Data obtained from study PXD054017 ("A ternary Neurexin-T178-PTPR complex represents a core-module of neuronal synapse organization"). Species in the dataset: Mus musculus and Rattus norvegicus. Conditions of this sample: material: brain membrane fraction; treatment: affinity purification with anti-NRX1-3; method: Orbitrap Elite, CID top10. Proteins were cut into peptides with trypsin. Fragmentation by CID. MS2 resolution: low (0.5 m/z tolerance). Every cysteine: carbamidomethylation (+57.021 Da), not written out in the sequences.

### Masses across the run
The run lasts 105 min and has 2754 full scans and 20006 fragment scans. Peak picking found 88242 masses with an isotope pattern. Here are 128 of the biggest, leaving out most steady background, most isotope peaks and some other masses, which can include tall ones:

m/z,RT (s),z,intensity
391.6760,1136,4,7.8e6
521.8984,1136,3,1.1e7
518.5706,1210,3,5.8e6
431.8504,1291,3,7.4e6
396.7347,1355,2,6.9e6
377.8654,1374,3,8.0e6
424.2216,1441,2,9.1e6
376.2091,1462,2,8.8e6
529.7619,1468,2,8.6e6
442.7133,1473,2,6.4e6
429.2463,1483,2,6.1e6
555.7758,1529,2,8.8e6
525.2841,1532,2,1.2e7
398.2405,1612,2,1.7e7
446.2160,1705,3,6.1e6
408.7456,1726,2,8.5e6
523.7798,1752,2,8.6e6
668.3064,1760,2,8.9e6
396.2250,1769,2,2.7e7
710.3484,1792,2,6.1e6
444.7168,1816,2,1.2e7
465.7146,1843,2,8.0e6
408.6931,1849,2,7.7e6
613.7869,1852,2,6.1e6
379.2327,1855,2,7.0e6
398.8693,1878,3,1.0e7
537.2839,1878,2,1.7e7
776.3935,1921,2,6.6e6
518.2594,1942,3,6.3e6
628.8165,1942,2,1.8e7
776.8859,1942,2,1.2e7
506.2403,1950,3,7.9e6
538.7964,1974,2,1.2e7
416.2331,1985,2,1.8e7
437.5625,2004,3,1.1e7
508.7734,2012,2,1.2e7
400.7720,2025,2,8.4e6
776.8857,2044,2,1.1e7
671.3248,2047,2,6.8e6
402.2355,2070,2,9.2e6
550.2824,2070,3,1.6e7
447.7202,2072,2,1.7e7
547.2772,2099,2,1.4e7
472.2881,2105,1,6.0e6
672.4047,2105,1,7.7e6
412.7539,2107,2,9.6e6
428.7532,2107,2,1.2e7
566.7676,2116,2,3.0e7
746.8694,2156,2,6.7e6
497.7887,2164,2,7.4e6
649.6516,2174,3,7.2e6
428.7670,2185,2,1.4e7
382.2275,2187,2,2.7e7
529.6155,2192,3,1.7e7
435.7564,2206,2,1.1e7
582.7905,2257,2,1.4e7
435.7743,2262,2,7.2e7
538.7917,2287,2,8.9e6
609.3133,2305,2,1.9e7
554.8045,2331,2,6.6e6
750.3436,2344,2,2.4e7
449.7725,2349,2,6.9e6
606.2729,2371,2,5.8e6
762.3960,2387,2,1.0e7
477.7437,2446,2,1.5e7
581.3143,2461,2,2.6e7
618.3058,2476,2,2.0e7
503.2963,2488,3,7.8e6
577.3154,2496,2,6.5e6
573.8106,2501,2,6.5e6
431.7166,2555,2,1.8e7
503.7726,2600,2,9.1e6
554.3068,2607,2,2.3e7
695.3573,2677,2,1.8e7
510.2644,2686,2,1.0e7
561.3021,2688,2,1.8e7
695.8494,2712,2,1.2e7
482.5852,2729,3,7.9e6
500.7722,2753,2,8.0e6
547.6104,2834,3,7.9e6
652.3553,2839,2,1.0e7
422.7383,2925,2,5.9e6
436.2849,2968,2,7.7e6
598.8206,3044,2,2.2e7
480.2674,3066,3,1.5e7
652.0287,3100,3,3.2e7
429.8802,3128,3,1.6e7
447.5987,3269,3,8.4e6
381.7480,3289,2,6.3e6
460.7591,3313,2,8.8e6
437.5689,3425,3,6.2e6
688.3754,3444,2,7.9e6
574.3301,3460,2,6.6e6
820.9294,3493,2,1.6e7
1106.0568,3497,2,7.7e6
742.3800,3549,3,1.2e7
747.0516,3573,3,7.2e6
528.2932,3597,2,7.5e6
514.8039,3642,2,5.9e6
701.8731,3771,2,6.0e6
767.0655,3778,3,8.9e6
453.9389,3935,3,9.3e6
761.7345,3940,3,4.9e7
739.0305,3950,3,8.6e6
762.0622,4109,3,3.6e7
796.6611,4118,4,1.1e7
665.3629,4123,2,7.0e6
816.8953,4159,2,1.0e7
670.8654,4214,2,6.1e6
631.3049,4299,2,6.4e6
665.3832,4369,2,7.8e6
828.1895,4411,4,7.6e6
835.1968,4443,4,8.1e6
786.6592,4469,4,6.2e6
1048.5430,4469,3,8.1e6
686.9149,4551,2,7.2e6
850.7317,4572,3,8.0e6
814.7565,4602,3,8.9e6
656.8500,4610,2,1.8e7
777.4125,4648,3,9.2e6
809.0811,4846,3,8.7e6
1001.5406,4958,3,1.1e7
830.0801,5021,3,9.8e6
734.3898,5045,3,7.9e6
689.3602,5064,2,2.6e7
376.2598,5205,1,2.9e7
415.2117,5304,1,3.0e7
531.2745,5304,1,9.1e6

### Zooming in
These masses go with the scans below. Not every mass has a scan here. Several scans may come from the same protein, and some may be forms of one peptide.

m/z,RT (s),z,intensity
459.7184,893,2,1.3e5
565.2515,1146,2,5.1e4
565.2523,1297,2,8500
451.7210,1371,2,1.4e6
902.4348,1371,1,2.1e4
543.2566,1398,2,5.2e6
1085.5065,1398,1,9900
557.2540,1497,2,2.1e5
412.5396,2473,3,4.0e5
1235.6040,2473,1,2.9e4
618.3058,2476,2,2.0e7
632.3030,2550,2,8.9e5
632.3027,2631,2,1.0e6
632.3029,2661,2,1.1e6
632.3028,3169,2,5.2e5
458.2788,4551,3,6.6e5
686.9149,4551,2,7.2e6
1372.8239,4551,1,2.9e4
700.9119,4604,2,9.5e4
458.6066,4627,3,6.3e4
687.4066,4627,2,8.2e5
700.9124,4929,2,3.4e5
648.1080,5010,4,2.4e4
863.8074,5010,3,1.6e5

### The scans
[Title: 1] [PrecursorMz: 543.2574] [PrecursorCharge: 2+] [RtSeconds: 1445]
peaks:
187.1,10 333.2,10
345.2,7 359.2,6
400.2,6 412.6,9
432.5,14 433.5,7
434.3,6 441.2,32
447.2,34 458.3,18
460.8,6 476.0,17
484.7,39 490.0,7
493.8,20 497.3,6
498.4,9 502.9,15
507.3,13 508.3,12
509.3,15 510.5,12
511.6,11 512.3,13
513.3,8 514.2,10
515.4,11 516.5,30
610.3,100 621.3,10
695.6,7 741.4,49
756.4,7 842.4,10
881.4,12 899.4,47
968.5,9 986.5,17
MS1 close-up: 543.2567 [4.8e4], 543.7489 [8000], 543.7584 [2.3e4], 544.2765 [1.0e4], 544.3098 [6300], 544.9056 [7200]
Suggested sequence: VSGTMYNTGR
Confidence: near certain, 99%
Peak annotations: y3 333.2, y4 447.2, y5 610.3, y6 741.4, y7 842.4, y8 899.4, y9 986.5, y9^2+ 493.8, b2 187.1, b4 345.2, y8-H2O 881.4, y8-H2O^2+ 441.2, y9-H2O 968.5, y9-H2O^2+ 484.7, b5-H2O 458.3, b6-H2O 621.3

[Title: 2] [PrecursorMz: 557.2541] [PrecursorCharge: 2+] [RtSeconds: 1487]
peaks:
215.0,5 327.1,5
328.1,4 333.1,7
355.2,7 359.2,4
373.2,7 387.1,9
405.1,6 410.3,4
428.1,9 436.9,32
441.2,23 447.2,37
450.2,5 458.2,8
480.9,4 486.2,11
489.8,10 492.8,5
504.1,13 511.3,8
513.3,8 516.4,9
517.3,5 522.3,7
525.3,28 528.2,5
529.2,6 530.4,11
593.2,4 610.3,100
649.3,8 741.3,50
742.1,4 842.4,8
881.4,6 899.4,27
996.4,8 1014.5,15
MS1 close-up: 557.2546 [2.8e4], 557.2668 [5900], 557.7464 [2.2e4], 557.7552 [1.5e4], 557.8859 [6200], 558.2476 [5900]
Against scan 1, the neutral mass is about 27.99 Da heavier. Recurring here: scan 1's y3, y4, y5, y6, y7 and y8. Moved by the same mass: that scan's b4 to 373.2, y9 to 1014.5.
Suggested sequence: VS[Formyl]GTMYNTGR
Confidence: likely, 65%
Close rivals: [Formyl]-VSGTMYNTGR - long shot, 25%
The peaks do not settle the modification site.
Peak annotations (best match): y3 333.1, y4 447.2, y5 610.3, y6 741.3, y7 842.4, y8 899.4, y8^2+ 450.2, y9 1014.5, b4 373.2, b5 504.1, y5-NH3 593.2, y8-H2O 881.4, y8-H2O^2+ 441.2, y9-H2O 996.4, b4-H2O 355.2, b5-H2O 486.2, b6-H2O 649.3

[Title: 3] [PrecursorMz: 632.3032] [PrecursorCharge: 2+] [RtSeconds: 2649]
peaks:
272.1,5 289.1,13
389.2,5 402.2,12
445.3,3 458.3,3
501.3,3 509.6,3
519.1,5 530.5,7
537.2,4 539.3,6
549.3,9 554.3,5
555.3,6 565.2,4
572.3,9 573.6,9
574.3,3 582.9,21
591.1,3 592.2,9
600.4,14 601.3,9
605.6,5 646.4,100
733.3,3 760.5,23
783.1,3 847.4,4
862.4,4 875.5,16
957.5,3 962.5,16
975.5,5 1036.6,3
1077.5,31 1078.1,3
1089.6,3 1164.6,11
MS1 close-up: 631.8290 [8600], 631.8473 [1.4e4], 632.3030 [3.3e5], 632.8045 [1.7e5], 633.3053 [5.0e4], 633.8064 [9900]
Suggested sequence: VSDSS[Formyl]NPFLNR
Confidence: likely, 70%
Close rivals: VSDS[Formyl]SNPFLNR - long shot, 15%
The peaks do not settle the modification site.
Peak annotations (best match): y2 289.1, y3 402.2, y4 549.3, y5 646.4, y6 760.5, y7 875.5, y8 962.5, y9 1077.5, y9^2+ 539.3, y10 1164.6, y10^2+ 582.9, b4 389.2, b8 862.4, b9 975.5, b10 1089.6, b9-H2O 957.5

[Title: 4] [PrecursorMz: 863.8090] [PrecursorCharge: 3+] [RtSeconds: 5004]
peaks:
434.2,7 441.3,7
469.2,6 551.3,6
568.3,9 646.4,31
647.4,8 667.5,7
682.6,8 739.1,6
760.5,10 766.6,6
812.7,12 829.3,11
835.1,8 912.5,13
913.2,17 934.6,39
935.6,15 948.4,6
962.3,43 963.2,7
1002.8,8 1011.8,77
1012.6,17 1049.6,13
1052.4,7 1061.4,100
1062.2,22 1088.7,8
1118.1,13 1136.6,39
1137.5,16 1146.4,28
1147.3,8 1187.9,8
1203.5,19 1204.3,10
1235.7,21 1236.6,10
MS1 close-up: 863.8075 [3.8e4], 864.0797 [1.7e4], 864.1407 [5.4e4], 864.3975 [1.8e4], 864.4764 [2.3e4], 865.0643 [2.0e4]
Suggested sequence: SPNGLVVVSIFIKVSDSSNPFLNR
Confidence: near certain, 99%
Peak annotations: y5 646.4, y6 760.5, y8 934.6, y9 1049.6, y10 1136.6, y11 1235.7, y12^2+ 682.6, y13^2+ 739.1, y14^2+ 812.7, y16^2+ 912.5, y17^2+ 962.3, y18^2+ 1011.8, y19^2+ 1061.4, y20^2+ 1118.1, y21^2+ 1146.4, y22^2+ 1203.5, y23^3+ 835.1, b5 469.2, b6 568.3, b7 667.5, b8 766.6, y18-H2O^2+ 1002.8, b6-NH3 551.3, a5 441.3, y5 isotope 647.4, y8 isotope 935.6, y10 isotope 1137.5, y11 isotope 1236.6

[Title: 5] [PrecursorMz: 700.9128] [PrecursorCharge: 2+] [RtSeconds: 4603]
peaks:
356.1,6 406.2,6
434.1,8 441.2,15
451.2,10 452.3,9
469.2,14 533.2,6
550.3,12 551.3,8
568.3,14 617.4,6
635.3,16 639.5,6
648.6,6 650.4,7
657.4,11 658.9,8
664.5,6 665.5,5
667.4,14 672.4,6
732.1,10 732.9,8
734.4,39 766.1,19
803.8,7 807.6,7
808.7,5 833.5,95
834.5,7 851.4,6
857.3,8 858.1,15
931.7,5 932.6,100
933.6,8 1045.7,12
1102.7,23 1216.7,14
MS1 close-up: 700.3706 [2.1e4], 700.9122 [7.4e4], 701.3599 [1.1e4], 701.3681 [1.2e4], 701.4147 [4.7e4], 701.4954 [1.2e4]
Relative to scan 4, this peptide measures about 1188.59 Da lighter. The peaks in common include that scan's b5, b6 and b7.
Suggested sequence: SPNGLVVVS[Formyl]IFIK
Confidence: very likely, 85%
Close rivals: something unlisted - long shot, 15%
Peak annotations: y5 635.3, y6 734.4, y7 833.5, y8 932.6, y9 1045.7, y10 1102.7, y11 1216.7, y12^2+ 657.4, b4 356.1, b5 469.2, b6 568.3, b7 667.4, y5-H2O 617.4, b5-H2O 451.2, b6-H2O 550.3, b7-NH3 650.4, a5 441.2, y7 isotope 834.5, y8 isotope 933.6

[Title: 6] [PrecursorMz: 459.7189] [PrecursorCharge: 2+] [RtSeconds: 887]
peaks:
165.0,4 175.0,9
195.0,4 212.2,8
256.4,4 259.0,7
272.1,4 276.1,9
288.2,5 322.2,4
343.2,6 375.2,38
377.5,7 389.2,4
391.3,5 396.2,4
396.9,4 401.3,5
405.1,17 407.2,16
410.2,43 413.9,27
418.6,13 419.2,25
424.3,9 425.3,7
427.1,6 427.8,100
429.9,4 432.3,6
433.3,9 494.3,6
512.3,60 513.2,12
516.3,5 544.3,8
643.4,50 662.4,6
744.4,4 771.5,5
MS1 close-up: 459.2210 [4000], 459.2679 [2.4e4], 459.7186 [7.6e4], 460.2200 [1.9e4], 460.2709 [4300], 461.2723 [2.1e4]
Suggested sequence: M[Oxidation]QMHSLR
Confidence: near certain, 99%
Peak annotations: y1 175.0, y2 288.2, y3 375.2, y4 512.3, y5 643.4, y5^2+ 322.2, y6 771.5, b2 276.1, b3 407.2, b4 544.3, b6 744.4, y4-H2O 494.3, b2-NH3 259.0, b3-H2O 389.2, a4 516.3, y4 isotope 513.2

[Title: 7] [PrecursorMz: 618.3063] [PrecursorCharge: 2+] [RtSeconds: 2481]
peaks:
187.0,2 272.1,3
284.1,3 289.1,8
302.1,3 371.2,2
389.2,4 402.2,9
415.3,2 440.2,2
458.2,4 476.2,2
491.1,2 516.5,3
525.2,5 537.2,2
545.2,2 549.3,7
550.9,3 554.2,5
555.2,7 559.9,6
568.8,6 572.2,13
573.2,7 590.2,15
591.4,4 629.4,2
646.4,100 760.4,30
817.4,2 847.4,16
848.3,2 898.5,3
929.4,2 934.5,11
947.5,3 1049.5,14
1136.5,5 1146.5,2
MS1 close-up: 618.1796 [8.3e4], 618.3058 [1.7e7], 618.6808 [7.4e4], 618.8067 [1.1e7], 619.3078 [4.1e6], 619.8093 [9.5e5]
Relative to scan 4, the neutral mass is about 1353.81 Da lighter. The peaks in common include that scan's y5, y6, y8, y9 and y10.
Suggested sequence: VSDSSNPFLNR
Confidence: near certain, 99%
Peak annotations: y2 289.1, y3 402.2, y4 549.3, y5 646.4, y6 760.4, y7 847.4, y8 934.5, y9 1049.5, y9^2+ 525.2, y10 1136.5, y10^2+ 568.8, b2 187.0, b3 302.1, b4 389.2, b5 476.2, b6 590.2, b9 947.5, y2-NH3 272.1, y5-NH3 629.4, y10-H2O^2+ 559.9, b3-H2O 284.1, b4-H2O 371.2, b5-H2O 458.2, b6-H2O 572.2, b8-NH3 817.4, b9-H2O 929.4, y7 isotope 848.3

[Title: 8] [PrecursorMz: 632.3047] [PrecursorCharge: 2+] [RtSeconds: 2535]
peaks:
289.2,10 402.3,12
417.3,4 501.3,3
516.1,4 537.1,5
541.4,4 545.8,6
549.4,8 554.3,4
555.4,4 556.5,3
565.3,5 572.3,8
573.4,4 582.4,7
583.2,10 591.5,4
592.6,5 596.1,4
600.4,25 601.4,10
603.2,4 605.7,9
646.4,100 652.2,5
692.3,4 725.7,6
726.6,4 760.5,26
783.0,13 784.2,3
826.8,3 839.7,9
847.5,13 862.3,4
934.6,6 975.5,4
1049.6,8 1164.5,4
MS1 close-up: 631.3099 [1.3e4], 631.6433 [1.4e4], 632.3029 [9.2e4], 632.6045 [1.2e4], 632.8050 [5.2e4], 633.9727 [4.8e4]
Relative to scan 7, this peptide measures about 28.00 Da heavier. Shared peaks include that scan's y2, y3, y4, y5, y6, y7, y8 and y9. Shifted by that mass, divided by the ion's charge: scan 7's b4 to 417.3, b9 to 975.5, y10 to 1164.5, y10^2+ to 583.2.
Suggested sequence: VS[Formyl]DSSNPFLNR
Confidence: likely, 75%
Close rivals: [Formyl]-VSDSSNPFLNR - long shot, 10%; something unlisted - long shot, 15%
The peaks do not settle the modification site.
Peak annotations (best match): y2 289.2, y3 402.3, y4 549.4, y5 646.4, y6 760.5, y7 847.5, y8 934.6, y9 1049.6, y10 1164.5, y10^2+ 583.2, b4 417.3, b8 862.3, b9 975.5, b6-H2O 600.4, b6-H2O isotope 601.4

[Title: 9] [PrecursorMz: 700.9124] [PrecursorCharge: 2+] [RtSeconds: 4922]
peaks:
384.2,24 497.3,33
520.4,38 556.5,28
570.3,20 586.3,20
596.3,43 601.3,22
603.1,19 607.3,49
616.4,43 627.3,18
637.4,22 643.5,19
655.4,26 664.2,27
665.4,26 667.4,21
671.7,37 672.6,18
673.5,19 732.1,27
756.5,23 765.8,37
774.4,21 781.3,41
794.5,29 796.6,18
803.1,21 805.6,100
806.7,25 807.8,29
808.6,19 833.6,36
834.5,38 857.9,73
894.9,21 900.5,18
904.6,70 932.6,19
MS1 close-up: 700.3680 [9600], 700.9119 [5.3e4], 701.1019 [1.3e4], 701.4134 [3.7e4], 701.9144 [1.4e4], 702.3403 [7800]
Suggested sequence: [Formyl]-SPNGLVVVSIFIK
Confidence: likely, 75%
Close rivals: S[Formyl]PNGLVVVSIFIK - long shot, 10%
The peaks do not settle the modification site.
Peak annotations (best match): y4 520.4, y5 607.3, y7 805.6, y8 904.6, y12^2+ 643.5, b4 384.2, b5 497.3, b6 596.3, b8 794.5, a7 667.4, y7 isotope 806.7

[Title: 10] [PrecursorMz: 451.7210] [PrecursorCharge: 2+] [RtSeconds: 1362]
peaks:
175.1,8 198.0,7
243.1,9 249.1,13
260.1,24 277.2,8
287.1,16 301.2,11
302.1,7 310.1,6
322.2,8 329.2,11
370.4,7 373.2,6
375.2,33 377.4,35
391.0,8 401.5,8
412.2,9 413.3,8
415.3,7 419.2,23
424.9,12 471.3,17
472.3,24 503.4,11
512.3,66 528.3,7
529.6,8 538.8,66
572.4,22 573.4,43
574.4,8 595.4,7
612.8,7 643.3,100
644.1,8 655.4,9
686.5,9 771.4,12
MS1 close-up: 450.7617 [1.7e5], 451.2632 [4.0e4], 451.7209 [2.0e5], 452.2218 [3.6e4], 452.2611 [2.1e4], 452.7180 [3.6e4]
Relative to scan 6, the neutral mass is about 16.00 Da lighter. The peaks in common include scan 6's y1, y3, y4, y5, y5^2+ and y6. Shifted by that mass: that scan's b2 to 260.1, b3 to 391.0, b4 to 528.3.
Suggested sequence: MQMHSLR
Confidence: near certain, 99%
Peak annotations: y1 175.1, y3 375.2, y4 512.3, y5 643.3, y5^2+ 322.2, y6 771.4, b2 260.1, b3 391.0, b4 528.3, y6-H2O^2+ 377.4, b2-NH3 243.1, b3-H2O 373.2

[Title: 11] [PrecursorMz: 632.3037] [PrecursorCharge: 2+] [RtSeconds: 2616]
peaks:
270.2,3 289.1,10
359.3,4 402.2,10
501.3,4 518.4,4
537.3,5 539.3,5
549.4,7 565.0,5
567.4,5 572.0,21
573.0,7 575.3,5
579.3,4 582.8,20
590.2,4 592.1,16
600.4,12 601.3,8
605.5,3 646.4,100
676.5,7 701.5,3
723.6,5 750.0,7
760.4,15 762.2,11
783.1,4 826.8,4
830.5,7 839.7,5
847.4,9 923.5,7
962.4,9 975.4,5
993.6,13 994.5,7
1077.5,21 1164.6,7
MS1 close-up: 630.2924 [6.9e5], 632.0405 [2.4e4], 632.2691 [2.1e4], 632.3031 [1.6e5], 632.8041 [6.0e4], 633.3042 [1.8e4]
Against scan 7, the neutral mass is about 27.99 Da heavier. Shared peaks include that scan's y2, y3, y4, y5, y6 and y7. Shifted by that mass, divided by the ion's charge: scan 7's b9 to 975.4, y8 to 962.4, y9 to 1077.5, y9^2+ to 539.3, y10 to 1164.6.
Suggested sequence: VSDS[Formyl]SNPFLNR
Confidence: very likely, 85%
Close rivals: something unlisted - long shot, 15%
Peak annotations: y2 289.1, y3 402.2, y4 549.4, y5 646.4, y6 760.4, y7 847.4, y8 962.4, y9 1077.5, y9^2+ 539.3, y10 1164.6, y10^2+ 582.8, b9 975.4, y7-NH3 830.5, b6-H2O 600.4, a6 590.2

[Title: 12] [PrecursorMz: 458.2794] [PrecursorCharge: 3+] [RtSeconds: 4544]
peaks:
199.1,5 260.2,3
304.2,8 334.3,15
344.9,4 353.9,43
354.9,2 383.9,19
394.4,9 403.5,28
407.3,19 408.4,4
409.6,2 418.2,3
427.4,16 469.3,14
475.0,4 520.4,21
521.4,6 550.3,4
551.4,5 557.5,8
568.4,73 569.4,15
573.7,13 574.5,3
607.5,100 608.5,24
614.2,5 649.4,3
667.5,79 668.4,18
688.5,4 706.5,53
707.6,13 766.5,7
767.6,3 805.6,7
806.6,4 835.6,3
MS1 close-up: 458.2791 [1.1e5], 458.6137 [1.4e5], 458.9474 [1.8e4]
Against scan 5, the neutral mass is about 27.99 Da lighter. Shared peaks include scan 5's b5, b6 and b7. Moved by the same mass: that scan's y5 to 607.5, y6 to 706.5, y7 to 805.6.
Suggested sequence: SPNGLVVVSIFIK
Confidence: near certain, 99%
Peak annotations: y3 407.3, y4 520.4, y5 607.5, y5^2+ 304.2, y6 706.5, y6^2+ 353.9, y7 805.6, y7^2+ 403.5, b5 469.3, b6 568.4, b7 667.5, b7^2+ 334.3, b8 766.5, b8^2+ 383.9, b9^2+ 427.4, b11^2+ 557.5, y6-H2O 688.5, y6-H2O^2+ 344.9, y7-H2O^2+ 394.4, b6-H2O 550.3, b6-NH3 551.4, b7-H2O 649.4, b10-H2O^2+ 475.0, y3 isotope 408.4, y4 isotope 521.4, b6 isotope 569.4, y5 isotope 608.5, b7 isotope 668.4, y6 isotope 707.6, b8 isotope 767.6, y7 isotope 806.6

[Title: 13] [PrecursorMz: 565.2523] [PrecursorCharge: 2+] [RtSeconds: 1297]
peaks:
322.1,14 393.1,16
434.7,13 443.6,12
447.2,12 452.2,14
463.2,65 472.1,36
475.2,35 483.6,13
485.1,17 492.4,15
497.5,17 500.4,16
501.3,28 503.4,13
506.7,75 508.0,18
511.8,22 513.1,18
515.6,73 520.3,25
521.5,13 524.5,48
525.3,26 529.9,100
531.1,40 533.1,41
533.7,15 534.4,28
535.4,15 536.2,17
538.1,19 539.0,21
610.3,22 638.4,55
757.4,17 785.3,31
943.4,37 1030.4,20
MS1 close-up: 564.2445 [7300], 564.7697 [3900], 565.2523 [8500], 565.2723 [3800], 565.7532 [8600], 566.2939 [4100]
Against scan 1, the neutral mass is about 43.99 Da heavier. Shifted by that mass, divided by the ion's charge: that scan's y6 to 785.3, y8 to 943.4, y9 to 1030.4, y9^2+ to 515.6.
Suggested sequence: VSGTM[Oxidation]YNT[Formyl]GR
Confidence: likely, 70%
Close rivals: VSGT[Formyl]M[Oxidation]YNTGR - long shot, 10%; something unlisted - long shot, 20%
The peaks do not settle the modification site.
Peak annotations (best match): y4 475.2, y5 638.4, y6 785.3, y6^2+ 393.1, y7^2+ 443.6, y8 943.4, y8^2+ 472.1, y9 1030.4, y9^2+ 515.6, b5 492.4

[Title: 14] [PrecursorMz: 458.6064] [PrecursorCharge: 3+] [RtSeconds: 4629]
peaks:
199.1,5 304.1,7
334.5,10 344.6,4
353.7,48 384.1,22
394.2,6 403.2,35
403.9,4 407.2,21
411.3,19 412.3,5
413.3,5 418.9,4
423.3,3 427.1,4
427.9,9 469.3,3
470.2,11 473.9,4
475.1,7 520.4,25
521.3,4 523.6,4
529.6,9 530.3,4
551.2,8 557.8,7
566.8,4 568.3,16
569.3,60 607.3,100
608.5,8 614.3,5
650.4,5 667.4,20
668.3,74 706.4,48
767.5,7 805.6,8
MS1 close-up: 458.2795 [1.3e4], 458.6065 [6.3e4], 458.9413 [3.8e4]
Compared with scan 12, the neutral mass is about 0.98 Da heavier. Recurring here: scan 12's b11^2+, y3, y4, y5, y6, y6^2+, y7 and y7^2+.
Suggested sequence: SPN[Deamidated]GLVVVSIFIK
Confidence: very likely, 90%
Peak annotations: y3 407.2, y4 520.4, y5 607.3, y6 706.4, y6^2+ 353.7, y7 805.6, y7^2+ 403.2, b5 470.2, b6 569.3, b7 668.3, b7^2+ 334.5, b8 767.5, b8^2+ 384.1, b9^2+ 427.9, b11^2+ 557.8, b12^2+ 614.3, b7-H2O 650.4, y4 isotope 521.3, y5 isotope 608.5

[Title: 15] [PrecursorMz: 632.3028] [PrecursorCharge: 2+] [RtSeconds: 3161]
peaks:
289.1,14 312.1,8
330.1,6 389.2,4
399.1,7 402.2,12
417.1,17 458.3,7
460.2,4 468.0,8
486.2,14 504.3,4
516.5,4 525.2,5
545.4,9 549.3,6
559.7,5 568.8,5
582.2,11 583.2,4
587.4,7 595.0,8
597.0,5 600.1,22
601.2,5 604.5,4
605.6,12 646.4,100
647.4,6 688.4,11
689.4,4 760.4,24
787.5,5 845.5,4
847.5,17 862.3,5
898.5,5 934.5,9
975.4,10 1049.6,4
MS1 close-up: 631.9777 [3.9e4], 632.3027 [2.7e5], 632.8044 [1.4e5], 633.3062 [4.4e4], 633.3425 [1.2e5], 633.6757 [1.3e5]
Same precursor as scan 11, but 9 min later. A modification may sit on another residue here, which would move the fragments between the two sites. Shared peaks include that scan's b9, y2, y3, y4, y5, y6 and y7.
Suggested sequence: [Formyl]-VSDSSNPFLNR
Confidence: likely, 80%
Close rivals: VS[Formyl]DSSNPFLNR - long shot, 10%
The peaks do not settle the modification site.
Peak annotations (best match): y2 289.1, y3 402.2, y4 549.3, y5 646.4, y6 760.4, y7 847.5, y8 934.5, y8^2+ 468.0, y9 1049.6, y9^2+ 525.2, y10^2+ 568.8, b3 330.1, b4 417.1, b5 504.3, b8 862.3, b9 975.4, b3-H2O 312.1, b4-H2O 399.1, b5-H2O 486.2, b8-NH3 845.5, a4 389.2, y5 isotope 647.4

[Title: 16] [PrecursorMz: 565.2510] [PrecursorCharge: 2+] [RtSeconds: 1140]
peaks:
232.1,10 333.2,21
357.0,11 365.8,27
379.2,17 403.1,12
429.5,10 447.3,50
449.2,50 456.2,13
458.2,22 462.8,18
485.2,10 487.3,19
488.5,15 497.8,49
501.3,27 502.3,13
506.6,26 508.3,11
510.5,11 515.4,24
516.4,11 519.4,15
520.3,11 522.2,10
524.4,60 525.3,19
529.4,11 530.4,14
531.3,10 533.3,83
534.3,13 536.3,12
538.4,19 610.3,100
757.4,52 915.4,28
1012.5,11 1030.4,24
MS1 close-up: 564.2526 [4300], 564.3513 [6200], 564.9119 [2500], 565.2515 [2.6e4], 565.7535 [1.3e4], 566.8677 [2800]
Relative to scan 1, the neutral mass is about 43.99 Da heavier. Recurring here: scan 1's y3, y4 and y5. Shifted by that mass: scan 1's y9 to 1030.4.
Suggested sequence: VS[Formyl]GTM[Oxidation]YNTGR
Confidence: likely, 75%
Close rivals: [Formyl]-VSGTM[Oxidation]YNTGR - long shot, 15%
The peaks do not settle the modification site.
Peak annotations (best match): y2 232.1, y3 333.2, y4 447.3, y5 610.3, y6 757.4, y6^2+ 379.2, y8 915.4, y8^2+ 458.2, y9 1030.4, y8-H2O^2+ 449.2

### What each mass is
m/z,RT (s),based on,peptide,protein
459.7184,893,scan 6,M[Oxidation]QMHSLR,Ca10
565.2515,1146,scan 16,VS[Formyl]GTM[Oxidation]YNTGR (site uncertain),Ca10
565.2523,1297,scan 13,VSGTM[Oxidation]YNT[Formyl]GR (site uncertain),Ca10
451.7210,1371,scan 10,MQMHSLR,Ca10
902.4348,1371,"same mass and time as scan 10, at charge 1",MQMHSLR,Ca10
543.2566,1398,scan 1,VSGTMYNTGR,Ca10
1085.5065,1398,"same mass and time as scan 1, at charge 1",VSGTMYNTGR,Ca10
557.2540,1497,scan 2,VS[Formyl]GTMYNTGR (site uncertain),Ca10
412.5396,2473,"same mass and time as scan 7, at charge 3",VSDSSNPFLNR,Ca10
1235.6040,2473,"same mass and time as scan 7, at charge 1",VSDSSNPFLNR,Ca10
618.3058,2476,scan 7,VSDSSNPFLNR,Ca10
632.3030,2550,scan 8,VS[Formyl]DSSNPFLNR (site uncertain),Ca10
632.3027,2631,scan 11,VSDS[Formyl]SNPFLNR,Ca10
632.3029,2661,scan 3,VSDSS[Formyl]NPFLNR (site uncertain),Ca10
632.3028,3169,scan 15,[Formyl]-VSDSSNPFLNR (site uncertain),Ca10
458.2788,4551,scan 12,SPNGLVVVSIFIK,Ca10
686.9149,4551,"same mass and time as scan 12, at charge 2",SPNGLVVVSIFIK,Ca10
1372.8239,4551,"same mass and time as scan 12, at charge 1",SPNGLVVVSIFIK,Ca10
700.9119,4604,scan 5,SPNGLVVVS[Formyl]IFIK,Ca10
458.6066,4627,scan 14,SPN[Deamidated]GLVVVSIFIK,Ca10
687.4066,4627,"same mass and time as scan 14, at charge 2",SPN[Deamidated]GLVVVSIFIK,Ca10
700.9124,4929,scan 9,[Formyl]-SPNGLVVVSIFIK (site uncertain),Ca10
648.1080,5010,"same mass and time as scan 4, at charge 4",SPNGLVVVSIFIKVSDSSNPFLNR,Ca10
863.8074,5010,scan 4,SPNGLVVVSIFIKVSDSSNPFLNR,Ca10

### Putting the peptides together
- Scans 1, 2, 3, 4, 5, 6, 7, 8, 9, 10, 11, 12, 13, 14, 15 and 16: 5 peptides of Carbonic anhydrase-related protein 10 (Ca10, P61215). These scans cover residues 94-103, 175-198 and 262-268 of its 328 residues.